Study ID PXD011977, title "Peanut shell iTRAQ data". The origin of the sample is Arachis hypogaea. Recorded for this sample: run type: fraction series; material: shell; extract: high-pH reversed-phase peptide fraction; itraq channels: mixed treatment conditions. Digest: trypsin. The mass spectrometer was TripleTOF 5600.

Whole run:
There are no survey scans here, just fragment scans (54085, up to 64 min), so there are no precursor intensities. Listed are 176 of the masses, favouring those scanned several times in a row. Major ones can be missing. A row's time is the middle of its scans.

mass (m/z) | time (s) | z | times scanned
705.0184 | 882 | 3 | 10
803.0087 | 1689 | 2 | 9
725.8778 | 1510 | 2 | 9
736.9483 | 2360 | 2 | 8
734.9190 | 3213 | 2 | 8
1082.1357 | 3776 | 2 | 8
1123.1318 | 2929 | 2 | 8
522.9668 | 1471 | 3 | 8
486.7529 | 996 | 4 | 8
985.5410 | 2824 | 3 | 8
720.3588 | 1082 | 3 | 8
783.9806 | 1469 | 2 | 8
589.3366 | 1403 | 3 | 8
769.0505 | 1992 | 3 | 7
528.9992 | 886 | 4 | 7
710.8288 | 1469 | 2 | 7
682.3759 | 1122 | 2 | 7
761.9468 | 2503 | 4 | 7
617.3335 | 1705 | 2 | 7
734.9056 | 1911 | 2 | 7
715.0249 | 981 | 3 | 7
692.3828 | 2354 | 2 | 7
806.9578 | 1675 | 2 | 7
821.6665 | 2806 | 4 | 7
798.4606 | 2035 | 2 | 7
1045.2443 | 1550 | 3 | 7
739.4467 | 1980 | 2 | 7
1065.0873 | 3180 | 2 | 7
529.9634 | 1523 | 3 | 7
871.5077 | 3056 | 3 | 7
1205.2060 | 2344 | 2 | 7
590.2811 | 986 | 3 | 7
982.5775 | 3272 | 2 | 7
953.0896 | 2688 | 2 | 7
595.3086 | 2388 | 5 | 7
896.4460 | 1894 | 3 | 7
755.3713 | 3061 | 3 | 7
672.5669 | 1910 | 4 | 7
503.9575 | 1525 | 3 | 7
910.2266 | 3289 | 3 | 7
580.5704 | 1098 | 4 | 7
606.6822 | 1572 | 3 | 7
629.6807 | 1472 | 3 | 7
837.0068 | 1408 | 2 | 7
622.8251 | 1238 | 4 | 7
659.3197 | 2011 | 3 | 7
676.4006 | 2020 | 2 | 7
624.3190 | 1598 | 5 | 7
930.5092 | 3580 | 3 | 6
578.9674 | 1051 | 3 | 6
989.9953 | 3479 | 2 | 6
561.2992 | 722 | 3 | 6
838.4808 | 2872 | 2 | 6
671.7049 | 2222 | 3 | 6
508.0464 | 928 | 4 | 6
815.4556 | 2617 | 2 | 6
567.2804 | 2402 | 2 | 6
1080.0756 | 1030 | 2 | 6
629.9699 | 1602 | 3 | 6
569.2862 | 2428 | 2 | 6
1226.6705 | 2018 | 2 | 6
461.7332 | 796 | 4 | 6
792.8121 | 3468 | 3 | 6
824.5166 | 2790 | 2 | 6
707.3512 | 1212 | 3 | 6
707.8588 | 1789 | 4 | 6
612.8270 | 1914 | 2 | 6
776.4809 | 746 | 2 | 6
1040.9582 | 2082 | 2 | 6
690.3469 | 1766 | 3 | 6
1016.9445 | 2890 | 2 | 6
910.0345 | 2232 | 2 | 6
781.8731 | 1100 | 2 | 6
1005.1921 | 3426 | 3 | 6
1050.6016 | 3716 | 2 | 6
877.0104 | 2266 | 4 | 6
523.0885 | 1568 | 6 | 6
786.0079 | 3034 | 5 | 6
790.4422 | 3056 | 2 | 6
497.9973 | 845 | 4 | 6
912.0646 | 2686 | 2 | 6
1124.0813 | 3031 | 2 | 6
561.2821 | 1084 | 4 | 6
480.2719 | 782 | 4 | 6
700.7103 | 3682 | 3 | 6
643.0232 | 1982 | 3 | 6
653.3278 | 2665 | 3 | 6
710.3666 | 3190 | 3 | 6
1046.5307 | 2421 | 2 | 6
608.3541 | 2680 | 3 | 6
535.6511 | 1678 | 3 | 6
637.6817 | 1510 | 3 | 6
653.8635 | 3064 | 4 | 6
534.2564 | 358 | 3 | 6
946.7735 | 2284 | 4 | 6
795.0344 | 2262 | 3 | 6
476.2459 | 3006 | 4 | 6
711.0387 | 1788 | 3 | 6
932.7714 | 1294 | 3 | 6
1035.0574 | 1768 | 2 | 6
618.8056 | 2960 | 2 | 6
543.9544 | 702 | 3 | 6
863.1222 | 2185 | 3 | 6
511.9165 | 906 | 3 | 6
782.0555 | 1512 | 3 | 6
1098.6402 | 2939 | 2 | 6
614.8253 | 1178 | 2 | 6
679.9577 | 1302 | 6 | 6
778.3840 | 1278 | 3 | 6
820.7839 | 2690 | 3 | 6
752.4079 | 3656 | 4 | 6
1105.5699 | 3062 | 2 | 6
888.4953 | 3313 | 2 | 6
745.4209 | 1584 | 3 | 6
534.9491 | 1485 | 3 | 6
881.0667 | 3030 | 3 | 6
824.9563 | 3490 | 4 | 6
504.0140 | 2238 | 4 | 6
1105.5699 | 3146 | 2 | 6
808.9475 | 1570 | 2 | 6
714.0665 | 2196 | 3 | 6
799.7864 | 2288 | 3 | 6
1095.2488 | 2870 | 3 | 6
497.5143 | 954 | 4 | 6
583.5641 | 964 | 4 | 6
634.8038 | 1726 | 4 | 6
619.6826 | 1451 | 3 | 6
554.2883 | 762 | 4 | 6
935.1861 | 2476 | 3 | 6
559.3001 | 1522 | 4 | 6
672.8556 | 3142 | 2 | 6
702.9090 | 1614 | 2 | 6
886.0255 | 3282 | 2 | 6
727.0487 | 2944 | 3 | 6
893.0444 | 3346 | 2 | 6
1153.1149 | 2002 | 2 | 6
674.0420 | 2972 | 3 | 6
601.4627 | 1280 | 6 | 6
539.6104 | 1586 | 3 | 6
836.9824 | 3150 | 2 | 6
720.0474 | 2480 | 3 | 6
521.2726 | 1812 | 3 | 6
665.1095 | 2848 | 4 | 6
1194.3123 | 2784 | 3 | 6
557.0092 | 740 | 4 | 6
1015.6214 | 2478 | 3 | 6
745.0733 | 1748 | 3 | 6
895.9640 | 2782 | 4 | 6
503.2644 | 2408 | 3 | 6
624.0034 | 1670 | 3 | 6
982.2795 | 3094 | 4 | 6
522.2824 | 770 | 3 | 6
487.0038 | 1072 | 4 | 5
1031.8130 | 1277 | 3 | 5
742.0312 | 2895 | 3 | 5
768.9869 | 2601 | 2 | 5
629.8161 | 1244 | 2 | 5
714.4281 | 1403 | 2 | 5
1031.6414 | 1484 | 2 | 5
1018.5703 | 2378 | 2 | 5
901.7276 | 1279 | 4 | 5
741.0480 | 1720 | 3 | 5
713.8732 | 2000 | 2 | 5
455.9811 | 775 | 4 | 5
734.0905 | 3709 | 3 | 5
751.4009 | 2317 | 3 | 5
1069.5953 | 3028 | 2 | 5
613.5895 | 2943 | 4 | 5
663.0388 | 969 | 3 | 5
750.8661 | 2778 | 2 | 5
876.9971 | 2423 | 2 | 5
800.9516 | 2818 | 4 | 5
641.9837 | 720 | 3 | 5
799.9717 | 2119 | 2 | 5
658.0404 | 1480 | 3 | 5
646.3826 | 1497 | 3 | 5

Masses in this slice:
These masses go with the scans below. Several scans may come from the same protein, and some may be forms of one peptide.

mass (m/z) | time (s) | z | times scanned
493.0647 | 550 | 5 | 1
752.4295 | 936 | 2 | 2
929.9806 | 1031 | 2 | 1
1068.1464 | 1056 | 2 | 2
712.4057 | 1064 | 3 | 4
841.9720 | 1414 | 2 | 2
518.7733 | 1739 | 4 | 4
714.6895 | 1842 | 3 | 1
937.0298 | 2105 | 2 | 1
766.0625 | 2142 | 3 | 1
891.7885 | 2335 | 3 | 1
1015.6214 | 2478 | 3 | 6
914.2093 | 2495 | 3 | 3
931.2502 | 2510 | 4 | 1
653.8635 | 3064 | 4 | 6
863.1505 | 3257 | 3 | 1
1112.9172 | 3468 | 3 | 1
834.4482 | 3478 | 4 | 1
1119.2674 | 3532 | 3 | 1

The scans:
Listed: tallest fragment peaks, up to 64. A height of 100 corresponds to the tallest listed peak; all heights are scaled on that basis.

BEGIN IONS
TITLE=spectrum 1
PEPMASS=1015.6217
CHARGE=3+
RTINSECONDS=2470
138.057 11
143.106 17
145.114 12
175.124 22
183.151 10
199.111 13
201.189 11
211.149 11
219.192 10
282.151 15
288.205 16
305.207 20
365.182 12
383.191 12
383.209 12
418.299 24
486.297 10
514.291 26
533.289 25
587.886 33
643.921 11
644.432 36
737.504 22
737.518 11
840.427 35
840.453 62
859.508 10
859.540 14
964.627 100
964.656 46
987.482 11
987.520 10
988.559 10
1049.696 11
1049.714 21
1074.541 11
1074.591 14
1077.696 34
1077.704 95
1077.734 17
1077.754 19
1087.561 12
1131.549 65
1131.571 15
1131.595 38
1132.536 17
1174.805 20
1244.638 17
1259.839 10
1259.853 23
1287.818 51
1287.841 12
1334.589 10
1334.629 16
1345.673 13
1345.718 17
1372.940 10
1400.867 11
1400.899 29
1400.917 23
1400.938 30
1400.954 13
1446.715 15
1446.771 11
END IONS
Fragment ions: 288.205: y2 +LR, 514.291: y4 +PE, 840.453: y7 +PQT, 987.520: y8 +F, 1074.541: y9 +S, 1131.571: y10 +G, 1244.638: y11 +I, 1345.718: y12 +T, 1446.771: y13 +T, 737.518: b1 +[iTRAQ8plex]-K[iTRAQ8plex], 964.627: b3 +LN, 1077.734: b4 +L, 587.886: b5(2+) +P, 1287.841: b6 +I, 644.432: b6(2+), 1400.938: b7 +L, 1259.853: a6, 1372.940: a7
Leading candidate: [iTRAQ8plex]-K[iTRAQ8plex]LNLPILPTTTIGSFPQTPELR (secure, 99%)
Protein: 5-methyltetrahydropteroyltriglutamate--homocysteine S-methyltransferase (Ahy_A06g029153, A0A445CSG3)

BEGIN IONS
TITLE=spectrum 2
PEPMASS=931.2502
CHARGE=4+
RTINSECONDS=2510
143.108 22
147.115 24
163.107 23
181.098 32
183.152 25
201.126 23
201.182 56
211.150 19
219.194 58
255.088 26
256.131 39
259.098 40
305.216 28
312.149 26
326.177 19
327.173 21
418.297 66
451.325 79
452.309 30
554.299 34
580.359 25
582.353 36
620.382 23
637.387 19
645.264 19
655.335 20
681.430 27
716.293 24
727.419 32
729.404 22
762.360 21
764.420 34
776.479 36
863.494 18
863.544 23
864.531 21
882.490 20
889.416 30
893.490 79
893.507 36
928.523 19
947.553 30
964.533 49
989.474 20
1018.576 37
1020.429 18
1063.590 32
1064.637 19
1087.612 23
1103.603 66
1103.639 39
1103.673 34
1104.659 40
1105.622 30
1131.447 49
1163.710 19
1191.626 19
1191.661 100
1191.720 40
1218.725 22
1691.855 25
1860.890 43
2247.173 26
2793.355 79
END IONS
Fragment ions: 451.325: y1 +K[iTRAQ8plex], 582.353: y2 +M, 681.430: y3 +V, 893.507: y5 +PD, 1103.639: y7 +PL, 256.131: b3 +[Acetyl]-AAA, 327.173: b4 +A, 554.299: b6 +AR, 326.177: b7(2+) +P, 863.494: b9 +LV, 1191.661: b12 +TVQ
Leading candidate: [Acetyl]-AAAAARPLVTVQPLDGDM[Oxidation]ATDAQPTVPLPDVMK[iTRAQ8plex] (probable, 90%)
Protein: Large ribosomal subunit protein uL4 C-terminal domain-containing protein (Ahy_B02g059350, A0A445AGJ8)

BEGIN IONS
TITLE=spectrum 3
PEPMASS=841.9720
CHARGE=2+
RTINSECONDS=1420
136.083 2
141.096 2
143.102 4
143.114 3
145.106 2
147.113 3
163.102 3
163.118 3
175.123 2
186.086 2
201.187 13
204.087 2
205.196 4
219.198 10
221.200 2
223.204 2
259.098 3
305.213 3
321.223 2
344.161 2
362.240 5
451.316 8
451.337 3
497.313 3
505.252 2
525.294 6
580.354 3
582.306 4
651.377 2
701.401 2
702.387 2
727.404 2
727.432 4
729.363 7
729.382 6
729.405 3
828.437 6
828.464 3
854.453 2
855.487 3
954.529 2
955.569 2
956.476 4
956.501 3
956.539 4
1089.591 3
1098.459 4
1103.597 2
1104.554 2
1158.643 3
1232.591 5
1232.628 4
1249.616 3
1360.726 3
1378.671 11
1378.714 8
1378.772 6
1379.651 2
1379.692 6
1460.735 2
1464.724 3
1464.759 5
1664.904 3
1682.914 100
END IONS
Fragment ions: 451.316: y1 +K[iTRAQ8plex], 580.354: y2 +E, 727.432: y3 +F, 855.487: y4 +Q, 1158.643: y7 +GFV, 362.240: b1 +[iTRAQ8plex]-G, 525.294: b2 +Y, 729.382: b4 +GF, 828.464: b5 +V, 956.501: b6 +Q, 1103.597: b7 +F, 1232.628: b8 +E, 305.213: tag ion
Leading candidate: [iTRAQ8plex]-GYGFVQFEK[iTRAQ8plex] (secure, 99%)
Protein: Polyadenylate-binding protein (Ahy_B09g099273, A0A444XTB3)

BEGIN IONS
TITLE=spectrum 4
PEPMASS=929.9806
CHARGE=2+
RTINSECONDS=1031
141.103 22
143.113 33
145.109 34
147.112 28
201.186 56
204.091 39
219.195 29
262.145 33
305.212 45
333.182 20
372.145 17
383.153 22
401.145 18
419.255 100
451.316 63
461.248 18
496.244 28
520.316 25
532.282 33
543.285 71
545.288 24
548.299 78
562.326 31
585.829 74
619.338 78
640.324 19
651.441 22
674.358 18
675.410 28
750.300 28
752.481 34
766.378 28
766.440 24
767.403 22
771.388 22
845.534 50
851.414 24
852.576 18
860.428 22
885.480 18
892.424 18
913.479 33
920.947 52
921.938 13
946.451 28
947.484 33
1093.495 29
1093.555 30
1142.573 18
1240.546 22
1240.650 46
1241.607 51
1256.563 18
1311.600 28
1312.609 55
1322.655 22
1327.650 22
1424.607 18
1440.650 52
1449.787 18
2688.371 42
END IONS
Fragment ions: 333.182: y3 +ASR, 461.248: y4 +Q, 532.282: y5 +A, 674.358: y7 +AA, 1093.555: y11, 419.255: b1 +[iTRAQ8plex]-N, 548.299: b2 +E, 619.338: b3 +A, 913.479: b5 +FF, 1327.650: b10, 771.388: y8-NH3, 885.480: a5, 305.212: tag ion
Leading candidate: [iTRAQ8plex]-NEAFFSANAAAQASR (secure, 99%)
Protein: 5-methyltetrahydropteroyltriglutamate--homocysteine S-methyltransferase (Ahy_A06g029153, A0A445CSG3)

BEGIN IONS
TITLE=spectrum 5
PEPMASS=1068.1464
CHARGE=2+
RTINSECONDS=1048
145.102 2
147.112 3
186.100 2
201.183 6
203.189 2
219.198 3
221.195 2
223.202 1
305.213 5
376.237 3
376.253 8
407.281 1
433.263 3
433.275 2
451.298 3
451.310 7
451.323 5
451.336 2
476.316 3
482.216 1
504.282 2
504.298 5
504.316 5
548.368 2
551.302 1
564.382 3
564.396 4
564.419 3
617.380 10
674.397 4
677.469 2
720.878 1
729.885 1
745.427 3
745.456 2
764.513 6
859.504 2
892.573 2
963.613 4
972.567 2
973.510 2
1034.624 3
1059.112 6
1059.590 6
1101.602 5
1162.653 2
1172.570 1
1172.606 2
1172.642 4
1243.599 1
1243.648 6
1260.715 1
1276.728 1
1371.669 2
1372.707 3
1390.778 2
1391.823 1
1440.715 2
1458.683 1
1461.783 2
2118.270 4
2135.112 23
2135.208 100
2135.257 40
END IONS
Fragment ions: 451.323: y1 +K[iTRAQ8plex], 564.396: y2 +L, 764.513: y4 +SI, 892.573: y5 +Q, 963.613: y6 +A, 1276.728: y9 +NQA, 1390.778: y10 +N, 376.253: b1 +[iTRAQ8plex]-A, 433.275: b2 +G, 504.316: b3 +A, 617.380: b4 +I, 745.456: b6 +GA, 859.504: b7 +N, 1101.602: b9 +NQ, 1172.642: b10 +A, 1243.648: b11 +A, 476.316: a3, 1059.112: prec-H2O(2+), 1059.590: prec-NH3(2+), 2135.257: prec, 305.213: tag ion
Leading candidate: [iTRAQ8plex]-AGAIGANNQAAQSILK[iTRAQ8plex] (secure, 99%)
Protein: Proteasome alpha-type subunits domain-containing protein (Ahy_B02g061349, A0A445AKS9)

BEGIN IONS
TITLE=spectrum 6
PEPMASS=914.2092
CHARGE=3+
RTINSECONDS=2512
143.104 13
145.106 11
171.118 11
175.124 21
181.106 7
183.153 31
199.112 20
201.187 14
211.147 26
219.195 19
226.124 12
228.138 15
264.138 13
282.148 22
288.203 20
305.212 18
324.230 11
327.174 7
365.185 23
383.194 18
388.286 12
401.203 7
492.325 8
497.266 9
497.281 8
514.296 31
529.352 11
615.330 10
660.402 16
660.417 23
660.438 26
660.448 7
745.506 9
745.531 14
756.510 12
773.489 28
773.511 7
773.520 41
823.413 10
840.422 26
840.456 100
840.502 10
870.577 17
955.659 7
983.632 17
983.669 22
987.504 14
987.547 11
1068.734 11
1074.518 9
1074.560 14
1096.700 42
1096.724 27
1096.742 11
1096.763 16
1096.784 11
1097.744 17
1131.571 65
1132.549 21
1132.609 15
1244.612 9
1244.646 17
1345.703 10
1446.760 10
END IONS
Compared with scan 1, the neutral mass is about 304.24 Da lighter. The peaks in common include that scan's y2, y4, y7, y9, y10, y11, y12 and y13. Moved by the same mass, divided by the ion's charge: that scan's b6(2+) to 492.325.
Fragment ions: 288.203: y2 +LR, 514.296: y4 +PE, 840.456: y7 +PQT, 1074.560: y9 +SF, 1131.571: y10 +G, 1244.646: y11 +I, 1345.703: y12 +T, 1446.760: y13 +T, 660.438: b3 +K[iTRAQ8plex]LN, 773.520: b4 +L, 870.577: b5 +P, 983.669: b6 +I, 492.325: b6(2+), 1096.742: b7 +L, 497.266: y4-NH3, 955.659: a6, 324.230: internal LPI, 401.203: internal PTTT, 305.212: tag ion
Leading candidate: K[iTRAQ8plex]LNLPILPTTTIGSFPQTPELR (secure, 98%)
Protein: 5-methyltetrahydropteroyltriglutamate--homocysteine S-methyltransferase (Ahy_A06g029153, A0A445CSG3)

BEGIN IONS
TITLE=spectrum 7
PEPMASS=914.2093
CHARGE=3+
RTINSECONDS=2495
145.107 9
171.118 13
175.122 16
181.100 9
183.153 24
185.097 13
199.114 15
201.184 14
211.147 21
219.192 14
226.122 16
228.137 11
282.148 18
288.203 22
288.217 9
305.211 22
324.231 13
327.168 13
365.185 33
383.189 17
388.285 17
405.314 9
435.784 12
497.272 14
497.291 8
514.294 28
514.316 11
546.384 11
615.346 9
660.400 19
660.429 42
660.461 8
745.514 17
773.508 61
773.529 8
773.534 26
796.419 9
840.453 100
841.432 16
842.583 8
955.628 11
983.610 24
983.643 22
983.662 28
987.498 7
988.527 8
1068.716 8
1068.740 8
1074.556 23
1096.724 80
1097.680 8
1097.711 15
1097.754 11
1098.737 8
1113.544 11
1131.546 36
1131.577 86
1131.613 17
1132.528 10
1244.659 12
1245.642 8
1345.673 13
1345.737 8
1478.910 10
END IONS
The same precursor as scan 6 and at about the same time. Shared peaks include that scan's b6, b7, y2, y4, y7, y9, y10 and y11.
Fragment ions: 175.122: y1 +R, 288.203: y2 +L, 514.294: y4 +PE, 615.346: y5 +T, 840.453: y7 +PQ, 1074.556: y9 +SF, 1131.577: y10 +G, 1244.659: y11 +I, 1345.737: y12 +T, 546.384: b2 +K[iTRAQ8plex]L, 660.429: b3 +N, 773.529: b4 +L, 435.784: b5(2+) +P, 983.662: b6 +I, 1096.724: b7 +L, 497.272: y4-NH3, 1478.910: b11-H2O, 405.314: a1, 1068.740: a7, 327.168: internal PQT, 305.211: tag ion
Leading candidate: K[iTRAQ8plex]LNLPILPTTTIGSFPQTPELR (secure, 98%)
Protein: 5-methyltetrahydropteroyltriglutamate--homocysteine S-methyltransferase (Ahy_A06g029153, A0A445CSG3)

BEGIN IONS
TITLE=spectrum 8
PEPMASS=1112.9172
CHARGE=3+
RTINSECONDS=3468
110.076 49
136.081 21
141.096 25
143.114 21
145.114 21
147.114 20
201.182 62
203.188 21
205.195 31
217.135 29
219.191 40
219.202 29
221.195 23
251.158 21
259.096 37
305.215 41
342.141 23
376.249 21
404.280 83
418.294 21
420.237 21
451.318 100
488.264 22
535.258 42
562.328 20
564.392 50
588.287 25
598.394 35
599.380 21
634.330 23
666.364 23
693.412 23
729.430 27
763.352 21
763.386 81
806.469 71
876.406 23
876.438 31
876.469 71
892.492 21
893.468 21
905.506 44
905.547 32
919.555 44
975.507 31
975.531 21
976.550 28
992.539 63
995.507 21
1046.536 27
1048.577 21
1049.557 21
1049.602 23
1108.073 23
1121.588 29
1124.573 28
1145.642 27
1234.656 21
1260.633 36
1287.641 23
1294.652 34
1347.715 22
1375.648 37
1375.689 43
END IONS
Fragment ions: 451.318: y1 +K[iTRAQ8plex], 564.392: y2 +L, 905.506: y5 +PED, 992.539: y6 +S, 1121.588: y7 +E, 1234.656: y8 +I, 404.280: b1 +[iTRAQ8plex]-V, 806.469: b5, 919.555: b6 +L, 1048.577: b7 +E, 1294.652: b9 +MD, 975.531: y6-NH3, 488.264: y6-NH3(2+)
Leading candidate: [iTRAQ8plex]-VTGMLLEMDQSEVIHLIESPEDLK[iTRAQ8plex] picked at isotope +2 (uncertain, 55%); else [iTRAQ8plex]-VTGMLLEMDQ[Deamidated]SEVIHLIESPEDLK[iTRAQ8plex] picked at isotope +1 (outside chance, 35%)
Deamidation and a 13C precursor both add about 1 Da.
Protein: Polyadenylate-binding protein (Ahy_B09g099273, A0A444XTB3)

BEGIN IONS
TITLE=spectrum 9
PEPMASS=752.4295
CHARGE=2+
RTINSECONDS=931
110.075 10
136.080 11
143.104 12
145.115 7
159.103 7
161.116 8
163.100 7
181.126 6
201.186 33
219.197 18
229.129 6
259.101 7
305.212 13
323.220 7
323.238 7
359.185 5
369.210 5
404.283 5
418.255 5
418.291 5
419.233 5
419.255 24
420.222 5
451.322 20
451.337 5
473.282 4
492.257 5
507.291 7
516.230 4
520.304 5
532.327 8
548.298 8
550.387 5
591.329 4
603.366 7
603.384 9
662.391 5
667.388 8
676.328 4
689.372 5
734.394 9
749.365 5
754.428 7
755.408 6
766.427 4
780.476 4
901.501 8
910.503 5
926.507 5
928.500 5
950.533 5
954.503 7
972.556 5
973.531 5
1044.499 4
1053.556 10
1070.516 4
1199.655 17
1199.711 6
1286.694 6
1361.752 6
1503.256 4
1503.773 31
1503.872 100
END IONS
Fragment ions: 451.322: y1 +K[iTRAQ8plex], 550.387: y2 +V, 901.501: y5 +MGY, 972.556: y6 +A, 419.255: b1 +[iTRAQ8plex]-N, 603.384: b3 +IA, 954.503: b6 +MGY, 1053.556: b7 +V, 926.507: a6, 1503.872: prec, 305.212: tag ion
Leading candidate: [iTRAQ8plex]-NIAMGYVK[iTRAQ8plex] (probable, 90%)
Protein: Aminomethyltransferase (Ahy_A04g021200, A0A445DJP1)

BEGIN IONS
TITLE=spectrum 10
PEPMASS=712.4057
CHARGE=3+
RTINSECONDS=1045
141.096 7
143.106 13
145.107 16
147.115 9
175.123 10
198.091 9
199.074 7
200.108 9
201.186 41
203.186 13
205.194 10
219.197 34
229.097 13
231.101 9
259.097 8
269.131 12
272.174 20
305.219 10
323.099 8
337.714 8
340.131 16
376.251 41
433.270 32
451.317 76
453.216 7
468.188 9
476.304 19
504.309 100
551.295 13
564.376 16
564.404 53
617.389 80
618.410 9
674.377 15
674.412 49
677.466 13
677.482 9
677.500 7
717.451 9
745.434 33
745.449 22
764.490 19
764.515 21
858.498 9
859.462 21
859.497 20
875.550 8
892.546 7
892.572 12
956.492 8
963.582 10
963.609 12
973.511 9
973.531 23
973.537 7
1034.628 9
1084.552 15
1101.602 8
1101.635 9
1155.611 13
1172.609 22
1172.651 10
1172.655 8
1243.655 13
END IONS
The same neutral mass as scan 5, at another charge and at about the same time. Recurring here: that scan's b9, b10, b11, y1, y2, y4, y5 and y6.
Fragment ions: 451.317: y1 +K[iTRAQ8plex], 564.404: y2 +L, 677.482: y3 +I, 764.515: y4 +S, 892.572: y5 +Q, 963.609: y6 +A, 376.251: b1 +[iTRAQ8plex]-A, 433.270: b2 +G, 504.309: b3 +A, 617.389: b4 +I, 674.412: b5 +G, 745.449: b6 +A, 859.497: b7 +N, 973.537: b8 +N, 1101.602: b9 +Q, 1172.651: b10 +A, 1243.655: b11 +A, 875.550: y5-NH3, 956.492: b8-NH3, 1084.552: b9-NH3, 1155.611: b10-NH3, 476.304: a3, 717.451: a6
Leading candidate: [iTRAQ8plex]-AGAIGANNQAAQSILK[iTRAQ8plex] (secure, 99%)
Protein: Proteasome alpha-type subunits domain-containing protein (Ahy_B02g061349, A0A445AKS9)

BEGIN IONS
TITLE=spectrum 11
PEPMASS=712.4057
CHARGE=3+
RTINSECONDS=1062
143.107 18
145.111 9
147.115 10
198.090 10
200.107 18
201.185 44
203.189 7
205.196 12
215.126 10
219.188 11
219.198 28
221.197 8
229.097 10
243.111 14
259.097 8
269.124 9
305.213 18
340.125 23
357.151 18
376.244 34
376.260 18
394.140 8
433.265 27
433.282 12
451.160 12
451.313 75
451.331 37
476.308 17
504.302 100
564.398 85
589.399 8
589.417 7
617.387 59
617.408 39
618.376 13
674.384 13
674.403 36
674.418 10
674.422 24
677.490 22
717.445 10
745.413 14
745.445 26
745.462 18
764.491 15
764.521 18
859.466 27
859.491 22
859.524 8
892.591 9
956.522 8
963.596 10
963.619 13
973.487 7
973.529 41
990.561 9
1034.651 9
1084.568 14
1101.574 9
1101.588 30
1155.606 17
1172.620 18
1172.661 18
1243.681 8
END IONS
The same precursor as scan 10 and at about the same time. Recurring here: scan 10's b9, b11, y1, y2, y3, y4, y5 and y6.
Fragment ions: 451.313: y1 +K[iTRAQ8plex], 564.398: y2 +L, 677.490: y3 +I, 764.521: y4 +S, 892.591: y5 +Q, 963.619: y6 +A, 1034.651: y7 +A, 376.244: b1 +[iTRAQ8plex]-A, 433.265: b2 +G, 504.302: b3 +A, 617.387: b4 +I, 674.418: b5 +G, 745.445: b6 +A, 859.491: b7 +N, 973.529: b8 +N, 1101.588: b9 +Q, 1172.620: b10 +A, 1243.681: b11 +A, 956.522: b8-NH3, 1084.568: b9-NH3, 1155.606: b10-NH3, 476.308: a3, 357.151: internal NNQ, 305.213: tag ion
Leading candidate: [iTRAQ8plex]-AGAIGANNQAAQSILK[iTRAQ8plex] (secure, 99%)
Protein: Proteasome alpha-type subunits domain-containing protein (Ahy_B02g061349, A0A445AKS9)

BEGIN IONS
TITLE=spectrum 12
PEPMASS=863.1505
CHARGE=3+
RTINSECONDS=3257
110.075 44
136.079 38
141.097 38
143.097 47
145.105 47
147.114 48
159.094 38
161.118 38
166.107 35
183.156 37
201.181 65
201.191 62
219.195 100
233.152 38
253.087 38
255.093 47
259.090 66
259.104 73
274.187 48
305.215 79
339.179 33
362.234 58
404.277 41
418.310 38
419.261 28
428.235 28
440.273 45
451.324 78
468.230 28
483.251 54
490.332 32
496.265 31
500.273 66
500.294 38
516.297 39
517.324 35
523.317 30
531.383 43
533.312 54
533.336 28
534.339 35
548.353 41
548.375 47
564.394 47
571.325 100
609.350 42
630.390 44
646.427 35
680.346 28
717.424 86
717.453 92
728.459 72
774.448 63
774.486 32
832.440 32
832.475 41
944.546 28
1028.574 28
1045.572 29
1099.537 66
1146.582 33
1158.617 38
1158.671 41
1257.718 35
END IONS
Fragment ions: 274.187: y2 +VR, 500.273: y4 +PE, 571.325: y5 +A, 944.546: y8 +IFL, 404.277: b1 +[iTRAQ8plex]-V, 533.312: b2 +E, 717.453: b4 +IA, 774.448: b5 +G, 1045.572: b8 +PSS, 1158.671: b9 +L, 1257.718: b10 +V, 483.251: y4-NH3
Leading candidate: [iTRAQ8plex]-VEIAGPSSLVAADEIFLAPEVR (probable, 90%)
Protein: non-specific serine/threonine protein kinase (Ahy_A06g029447, A0A445CTB7)

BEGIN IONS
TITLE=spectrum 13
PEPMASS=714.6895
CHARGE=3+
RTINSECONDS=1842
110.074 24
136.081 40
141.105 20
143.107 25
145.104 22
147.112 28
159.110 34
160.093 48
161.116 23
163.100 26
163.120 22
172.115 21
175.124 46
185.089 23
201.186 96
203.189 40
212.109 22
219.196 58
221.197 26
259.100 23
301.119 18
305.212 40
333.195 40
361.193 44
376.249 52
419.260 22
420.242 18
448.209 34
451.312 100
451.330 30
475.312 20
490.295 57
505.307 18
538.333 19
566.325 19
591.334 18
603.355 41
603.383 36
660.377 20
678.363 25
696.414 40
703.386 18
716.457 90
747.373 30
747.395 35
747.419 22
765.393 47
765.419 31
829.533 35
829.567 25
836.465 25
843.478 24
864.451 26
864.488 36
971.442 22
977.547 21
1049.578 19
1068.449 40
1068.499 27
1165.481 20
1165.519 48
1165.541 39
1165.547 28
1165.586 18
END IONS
Fragment ions: 448.209: y4, 1068.449: y9, 1165.519: y10 +P, 376.249: b1 +[iTRAQ8plex]-A, 591.334: b3 +QS, 678.363: b4 +S, 765.393: b5 +S, 864.451: b6 +V, 977.547: b7 +L, 747.395: b5-H2O, 836.465: a6, 305.212: tag ion
Leading candidate: [iTRAQ8plex]-AQSSSVLPPNFFDDSAR (probable, 90%)
Protein: C2H2-type domain-containing protein (Ahy_B07g087525, A0A444YCD8)

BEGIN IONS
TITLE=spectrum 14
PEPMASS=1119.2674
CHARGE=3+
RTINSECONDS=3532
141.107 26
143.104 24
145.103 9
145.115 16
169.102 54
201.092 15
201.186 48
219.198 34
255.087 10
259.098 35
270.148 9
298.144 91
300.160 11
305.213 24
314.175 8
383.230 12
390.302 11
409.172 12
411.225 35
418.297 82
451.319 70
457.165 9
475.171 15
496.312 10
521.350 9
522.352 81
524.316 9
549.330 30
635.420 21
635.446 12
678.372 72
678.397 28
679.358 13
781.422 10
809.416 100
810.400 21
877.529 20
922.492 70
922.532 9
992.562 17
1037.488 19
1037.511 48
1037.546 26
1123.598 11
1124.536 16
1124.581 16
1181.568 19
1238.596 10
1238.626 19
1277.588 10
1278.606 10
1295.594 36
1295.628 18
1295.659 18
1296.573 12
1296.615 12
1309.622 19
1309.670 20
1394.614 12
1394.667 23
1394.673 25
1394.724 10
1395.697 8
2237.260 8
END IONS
Fragment ions: 451.319: y1 +K[iTRAQ8plex], 522.352: y2 +A, 635.446: y3 +I, 877.529: y5 +NQ, 992.562: y6 +D, 1123.598: y7 +M, 1238.626: y8 +D, 1309.670: y9 +A, 418.297: b1 +[iTRAQ8plex]-I, 390.302: a1, 305.213: tag ion
Leading candidate: [iTRAQ8plex]-IM[Oxidation]SLIDSGNIEPTELLADMDNQIAK[iTRAQ8plex] (probable, 90%)
Protein: 65-kDa microtubule-associated protein (Ahy_A01g004680, A0A445EWU8)

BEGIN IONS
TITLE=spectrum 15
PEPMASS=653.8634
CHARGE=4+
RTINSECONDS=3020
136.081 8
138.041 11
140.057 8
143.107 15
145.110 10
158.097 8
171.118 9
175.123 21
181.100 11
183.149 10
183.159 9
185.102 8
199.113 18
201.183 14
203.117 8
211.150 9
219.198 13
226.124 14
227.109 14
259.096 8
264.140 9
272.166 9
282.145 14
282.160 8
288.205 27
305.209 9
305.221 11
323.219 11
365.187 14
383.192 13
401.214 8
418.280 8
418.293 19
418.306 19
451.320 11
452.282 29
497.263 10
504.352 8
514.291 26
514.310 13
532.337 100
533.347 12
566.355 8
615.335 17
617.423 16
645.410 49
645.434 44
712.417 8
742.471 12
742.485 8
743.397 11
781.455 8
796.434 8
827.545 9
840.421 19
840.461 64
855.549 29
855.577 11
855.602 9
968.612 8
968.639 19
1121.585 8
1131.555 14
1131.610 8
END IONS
Compared with scan 6, this peptide measures about 128.18 Da lighter. The peaks in common include scan 6's y2, y4, y7 and y10.
Fragment ions: 288.205: y2 +LR, 514.291: y4 +PE, 615.335: y5 +T, 743.397: y6 +Q, 840.461: y7 +P, 1131.555: y10 +GSF, 418.293: b1 +[iTRAQ8plex]-L, 532.337: b2 +N, 645.434: b3 +L, 742.471: b4 +P, 855.549: b5 +I, 968.639: b6 +L, 497.263: y4-NH3, 504.352: a2, 617.423: a3, 305.209: tag ion
Leading candidate: [iTRAQ8plex]-LNLPILPTTTIGSFPQTPELR (secure, 99%)
Protein: 5-methyltetrahydropteroyltriglutamate--homocysteine S-methyltransferase (Ahy_A06g029153, A0A445CSG3)

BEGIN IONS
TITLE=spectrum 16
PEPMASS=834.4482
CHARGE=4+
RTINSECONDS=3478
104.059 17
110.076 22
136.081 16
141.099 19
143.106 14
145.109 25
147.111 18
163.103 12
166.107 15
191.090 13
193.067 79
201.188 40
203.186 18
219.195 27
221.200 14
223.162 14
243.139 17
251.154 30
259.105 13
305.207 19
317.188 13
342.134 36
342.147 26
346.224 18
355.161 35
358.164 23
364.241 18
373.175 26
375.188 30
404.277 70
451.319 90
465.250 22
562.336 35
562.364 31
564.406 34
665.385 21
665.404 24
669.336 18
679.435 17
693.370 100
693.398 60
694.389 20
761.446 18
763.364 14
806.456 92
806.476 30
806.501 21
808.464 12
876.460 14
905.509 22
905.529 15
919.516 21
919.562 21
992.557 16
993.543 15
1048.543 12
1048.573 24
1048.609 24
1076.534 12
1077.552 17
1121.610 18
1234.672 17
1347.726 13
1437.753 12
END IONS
Fragment ions: 451.319: y1 +K[iTRAQ8plex], 564.406: y2 +L, 679.435: y3 +D, 808.464: y4 +E, 905.529: y5 +P, 992.557: y6 +S, 1121.610: y7 +E, 1234.672: y8 +I, 404.277: b1 +[iTRAQ8plex]-V, 693.398: b4 +TGM, 806.476: b5 +L, 919.562: b6 +L, 1048.609: b7 +E, 665.385: y9-H2O(2+), 358.164: internal EDL
Leading candidate: [iTRAQ8plex]-VTGMLLEMDQSEVIHLIESPEDLK[iTRAQ8plex] (secure, 99%)
Protein: Polyadenylate-binding protein (Ahy_B09g099273, A0A444XTB3)

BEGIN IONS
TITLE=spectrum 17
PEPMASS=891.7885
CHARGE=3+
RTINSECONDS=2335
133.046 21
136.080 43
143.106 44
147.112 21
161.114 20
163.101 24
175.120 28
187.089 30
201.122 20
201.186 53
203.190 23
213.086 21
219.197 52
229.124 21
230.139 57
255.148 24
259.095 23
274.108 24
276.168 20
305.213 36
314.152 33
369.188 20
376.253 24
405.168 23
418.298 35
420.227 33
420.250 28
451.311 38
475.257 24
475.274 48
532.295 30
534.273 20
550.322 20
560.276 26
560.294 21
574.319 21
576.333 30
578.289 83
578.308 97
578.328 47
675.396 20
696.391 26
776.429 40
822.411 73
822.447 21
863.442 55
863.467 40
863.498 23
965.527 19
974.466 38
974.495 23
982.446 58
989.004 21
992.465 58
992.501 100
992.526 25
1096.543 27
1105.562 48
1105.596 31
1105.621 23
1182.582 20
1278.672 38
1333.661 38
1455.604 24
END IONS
Fragment ions: 175.120: y1 +R, 276.168: y2 +T, 475.257: y4 +AQ, 776.429: y7 +TTV, 863.467: y8 +S, 992.501: y9 +E, 1105.596: y10 +I, 578.308: b3 +[iTRAQ8plex]-DGT, 982.446: b6 +PFC[Carbamidomethyl], 1182.582: b8 +LS, 974.495: y9-H2O, 560.294: b3-H2O, 550.322: a3, 305.213: tag ion
Leading candidate: [iTRAQ8plex]-DGTPFC[Carbamidomethyl]LSSADLIESTTVAQTR (probable, 90%)
Protein: glycerophosphodiester phosphodiesterase (Ahy_A01g004650, A0A445EWP0)

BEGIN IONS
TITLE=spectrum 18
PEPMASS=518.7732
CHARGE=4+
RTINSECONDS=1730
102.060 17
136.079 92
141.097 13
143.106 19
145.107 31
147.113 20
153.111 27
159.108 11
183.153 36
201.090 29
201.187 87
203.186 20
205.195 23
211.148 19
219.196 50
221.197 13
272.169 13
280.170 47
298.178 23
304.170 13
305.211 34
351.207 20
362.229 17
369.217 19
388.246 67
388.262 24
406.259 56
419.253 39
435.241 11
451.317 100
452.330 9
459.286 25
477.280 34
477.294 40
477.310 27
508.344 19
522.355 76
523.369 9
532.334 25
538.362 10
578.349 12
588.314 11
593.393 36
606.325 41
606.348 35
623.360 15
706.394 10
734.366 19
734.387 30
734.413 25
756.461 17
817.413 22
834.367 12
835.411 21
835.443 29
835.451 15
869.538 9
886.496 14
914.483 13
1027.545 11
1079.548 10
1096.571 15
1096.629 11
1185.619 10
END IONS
Fragment ions: 451.317: y1 +K[iTRAQ8plex], 522.355: y2 +A, 406.259: b1 +[iTRAQ8plex]-T, 706.394: b4 +SNV, 305.211: tag ion
Leading candidate: [iTRAQ8plex]-TSNVMLDSHFNAK[iTRAQ8plex] (uncertain, 40%)
Protein: Protein kinase domain-containing protein (Ahy_A06g029975, A0A445CUR3), if the peptide is right

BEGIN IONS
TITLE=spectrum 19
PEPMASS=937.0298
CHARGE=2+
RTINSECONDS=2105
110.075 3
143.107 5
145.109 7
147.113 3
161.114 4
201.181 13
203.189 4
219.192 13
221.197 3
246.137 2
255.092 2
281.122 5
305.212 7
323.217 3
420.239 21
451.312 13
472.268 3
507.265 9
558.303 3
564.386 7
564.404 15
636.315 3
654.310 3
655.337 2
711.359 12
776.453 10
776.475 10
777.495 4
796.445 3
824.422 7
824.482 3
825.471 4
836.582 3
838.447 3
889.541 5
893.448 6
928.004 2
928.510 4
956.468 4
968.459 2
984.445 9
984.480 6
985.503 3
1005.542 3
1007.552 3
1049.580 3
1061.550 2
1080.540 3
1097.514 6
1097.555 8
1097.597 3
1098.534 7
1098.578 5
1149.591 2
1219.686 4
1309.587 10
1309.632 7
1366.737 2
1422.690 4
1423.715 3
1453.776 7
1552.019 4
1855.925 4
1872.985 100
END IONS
Fragment ions: 451.312: y1 +K[iTRAQ8plex], 564.404: y2 +I, 776.475: y4 +PD, 1049.580: y6 +C[Carbamidomethyl]I, 1219.686: y8 +GI, 1366.737: y9 +F, 1453.776: y10 +S, 420.239: b1 +[iTRAQ8plex]-D, 507.265: b2 +S, 711.359: b4 +FG, 984.480: b6 +IC[Carbamidomethyl], 1097.555: b7 +I, 1309.632: b9 +PD, 1422.690: b10 +I, 636.315: b3-H2O, 956.468: a6, 928.004: prec-H2O(2+), 928.510: prec-NH3(2+), 305.212: tag ion
Leading candidate: [iTRAQ8plex]-DSFGIC[Carbamidomethyl]IPDIK[iTRAQ8plex] (secure, 99%)
Protein: glycerophosphodiester phosphodiesterase (Ahy_A01g004650, A0A445EWP0)

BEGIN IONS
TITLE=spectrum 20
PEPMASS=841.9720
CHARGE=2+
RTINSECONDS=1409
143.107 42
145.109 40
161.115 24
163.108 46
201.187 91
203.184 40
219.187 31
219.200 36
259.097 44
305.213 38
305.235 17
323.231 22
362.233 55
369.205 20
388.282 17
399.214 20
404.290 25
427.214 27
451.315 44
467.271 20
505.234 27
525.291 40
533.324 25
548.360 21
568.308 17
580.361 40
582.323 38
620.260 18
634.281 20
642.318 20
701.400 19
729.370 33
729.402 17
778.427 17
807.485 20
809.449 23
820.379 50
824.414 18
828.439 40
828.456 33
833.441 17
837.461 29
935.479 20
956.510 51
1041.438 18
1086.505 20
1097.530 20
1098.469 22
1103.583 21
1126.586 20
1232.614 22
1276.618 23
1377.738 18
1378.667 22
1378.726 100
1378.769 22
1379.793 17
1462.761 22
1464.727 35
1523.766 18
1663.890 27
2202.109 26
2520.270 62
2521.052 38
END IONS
The same precursor as scan 3 and at about the same time. Recurring here: that scan's b1, b2, b5, b6, b7, b8, y1 and y2.
Fragment ions: 451.315: y1 +K[iTRAQ8plex], 580.361: y2 +E, 362.233: b1 +[iTRAQ8plex]-G, 525.291: b2 +Y, 582.323: b3 +G, 828.456: b5 +FV, 956.510: b6 +Q, 1103.583: b7 +F, 1232.614: b8 +E, 837.461: y4-H2O, 305.213: tag ion
Leading candidate: [iTRAQ8plex]-GYGFVQFEK[iTRAQ8plex] (secure, 99%)
Protein: Polyadenylate-binding protein (Ahy_B09g099273, A0A444XTB3)

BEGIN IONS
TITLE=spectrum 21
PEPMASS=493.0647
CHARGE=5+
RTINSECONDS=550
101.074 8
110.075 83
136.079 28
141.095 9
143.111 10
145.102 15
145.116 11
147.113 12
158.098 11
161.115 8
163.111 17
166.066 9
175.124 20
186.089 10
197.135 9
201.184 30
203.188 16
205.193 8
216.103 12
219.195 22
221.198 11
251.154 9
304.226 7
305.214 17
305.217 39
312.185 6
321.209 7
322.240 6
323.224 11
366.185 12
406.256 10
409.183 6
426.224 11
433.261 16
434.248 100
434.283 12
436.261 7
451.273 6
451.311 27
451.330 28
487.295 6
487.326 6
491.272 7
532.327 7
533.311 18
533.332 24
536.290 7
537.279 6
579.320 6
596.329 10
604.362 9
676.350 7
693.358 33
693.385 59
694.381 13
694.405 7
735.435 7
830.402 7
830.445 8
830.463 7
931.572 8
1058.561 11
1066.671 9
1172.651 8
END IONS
Fragment ions: none
Leading candidate: not identified

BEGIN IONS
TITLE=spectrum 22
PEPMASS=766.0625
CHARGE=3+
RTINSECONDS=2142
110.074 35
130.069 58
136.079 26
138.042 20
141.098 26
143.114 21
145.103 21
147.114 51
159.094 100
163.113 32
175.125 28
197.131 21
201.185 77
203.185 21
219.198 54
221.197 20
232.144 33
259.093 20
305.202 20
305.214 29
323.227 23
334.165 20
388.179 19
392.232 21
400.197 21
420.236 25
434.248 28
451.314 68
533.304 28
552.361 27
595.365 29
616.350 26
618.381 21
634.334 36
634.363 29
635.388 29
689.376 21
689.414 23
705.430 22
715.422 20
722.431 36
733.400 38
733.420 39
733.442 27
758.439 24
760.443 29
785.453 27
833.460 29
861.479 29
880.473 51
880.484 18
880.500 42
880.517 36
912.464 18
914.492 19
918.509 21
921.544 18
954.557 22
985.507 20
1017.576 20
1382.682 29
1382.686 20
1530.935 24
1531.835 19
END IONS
Fragment ions: 451.314: y1 +K[iTRAQ8plex], 552.361: y2 +T, 914.492: y5 +QSM[Oxidation], 985.507: y6 +A, 533.304: b2 +[iTRAQ8plex]-PM, 634.363: b3 +T, 733.420: b4 +V, 880.484: b5 +F, 1382.686: b10, 722.431: y4-CH4SO, 616.350: b3-H2O, 715.422: b4-H2O, 159.094: imm(W), 305.214: tag ion
Leading candidate: [iTRAQ8plex]-PMTVFWSSAAQSM[Oxidation]TK[iTRAQ8plex] (secure, 99%)
Protein: 5-methyltetrahydropteroyltriglutamate--homocysteine S-methyltransferase (Ahy_A06g029153, A0A445CSG3)

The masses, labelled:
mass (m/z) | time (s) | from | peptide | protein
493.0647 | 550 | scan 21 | unassigned | -
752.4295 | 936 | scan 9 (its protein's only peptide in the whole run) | [iTRAQ8plex]-NIAMGYVK[iTRAQ8plex] | Aminomethyltransferase (A0A445DJP1) (rests on one peptide)
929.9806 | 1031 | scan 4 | [iTRAQ8plex]-NEAFFSANAAAQASR | 5-methyltetrahydropteroyltriglutamate--homocysteine S-methyltransferase (A0A445CSG3)
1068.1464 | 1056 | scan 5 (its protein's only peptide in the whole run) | [iTRAQ8plex]-AGAIGANNQAAQSILK[iTRAQ8plex] | Proteasome alpha-type subunits domain-containing protein (A0A445AKS9) (rests on one peptide)
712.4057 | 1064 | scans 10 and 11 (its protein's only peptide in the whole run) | [iTRAQ8plex]-AGAIGANNQAAQSILK[iTRAQ8plex] | Proteasome alpha-type subunits domain-containing protein (A0A445AKS9) (rests on one peptide)
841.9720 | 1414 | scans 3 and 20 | [iTRAQ8plex]-GYGFVQFEK[iTRAQ8plex] | Polyadenylate-binding protein (A0A444XTB3)
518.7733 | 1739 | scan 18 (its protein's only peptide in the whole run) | [iTRAQ8plex]-TSNVMLDSHFNAK[iTRAQ8plex] (only a guess) | Protein kinase domain-containing protein (A0A445CUR3), if the peptide is right (rests on one peptide)
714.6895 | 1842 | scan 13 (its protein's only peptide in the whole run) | [iTRAQ8plex]-AQSSSVLPPNFFDDSAR | C2H2-type domain-containing protein (A0A444YCD8) (rests on one peptide)
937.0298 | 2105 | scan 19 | [iTRAQ8plex]-DSFGIC[Carbamidomethyl]IPDIK[iTRAQ8plex] | glycerophosphodiester phosphodiesterase (A0A445EWP0)
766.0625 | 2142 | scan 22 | [iTRAQ8plex]-PMTVFWSSAAQSM[Oxidation]TK[iTRAQ8plex] | 5-methyltetrahydropteroyltriglutamate--homocysteine S-methyltransferase (A0A445CSG3)
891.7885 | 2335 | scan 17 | [iTRAQ8plex]-DGTPFC[Carbamidomethyl]LSSADLIESTTVAQTR | glycerophosphodiester phosphodiesterase (A0A445EWP0)
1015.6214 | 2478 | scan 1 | [iTRAQ8plex]-K[iTRAQ8plex]LNLPILPTTTIGSFPQTPELR | 5-methyltetrahydropteroyltriglutamate--homocysteine S-methyltransferase (A0A445CSG3)
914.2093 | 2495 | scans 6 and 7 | K[iTRAQ8plex]LNLPILPTTTIGSFPQTPELR | 5-methyltetrahydropteroyltriglutamate--homocysteine S-methyltransferase (A0A445CSG3)
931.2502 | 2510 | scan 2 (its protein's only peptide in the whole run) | [Acetyl]-AAAAARPLVTVQPLDGDM[Oxidation]ATDAQPTVPLPDVMK[iTRAQ8plex] | Large ribosomal subunit protein uL4 C-terminal domain-containing protein (A0A445AGJ8) (rests on one peptide)
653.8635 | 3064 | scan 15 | [iTRAQ8plex]-LNLPILPTTTIGSFPQTPELR | 5-methyltetrahydropteroyltriglutamate--homocysteine S-methyltransferase (A0A445CSG3)
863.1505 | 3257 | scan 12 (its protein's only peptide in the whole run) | [iTRAQ8plex]-VEIAGPSSLVAADEIFLAPEVR | non-specific serine/threonine protein kinase (A0A445CTB7) (rests on one peptide)
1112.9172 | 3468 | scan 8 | [iTRAQ8plex]-VTGMLLEMDQSEVIHLIESPEDLK[iTRAQ8plex] picked at isotope +2 (uncertain) | Polyadenylate-binding protein (A0A444XTB3)
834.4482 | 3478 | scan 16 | [iTRAQ8plex]-VTGMLLEMDQSEVIHLIESPEDLK[iTRAQ8plex] | Polyadenylate-binding protein (A0A444XTB3)
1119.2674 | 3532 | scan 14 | [iTRAQ8plex]-IM[Oxidation]SLIDSGNIEPTELLADMDNQIAK[iTRAQ8plex] | 65-kDa microtubule-associated protein (A0A445EWU8)

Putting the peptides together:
- Scans 1, 4, 6, 7, 15 and 22: 4 peptides of 5-methyltetrahydropteroyltriglutamate--homocysteine S-methyltransferase (Ahy_A06g029153, A0A445CSG3). These scans cover residues 373-387, 426-447 and 537-551 of its 763 residues.
- Scans 3, 8, 16 and 20: 2 peptides of Polyadenylate-binding protein (Ahy_B09g099273, A0A444XTB3). These scans cover residues 159-167 and 591-614 of its 643 residues.
- Scans 17 and 19: 2 peptides of glycerophosphodiester phosphodiesterase (Ahy_A01g004650, A0A445EWP0). These scans cover residues 83-93 and 397-418 of its 760 residues.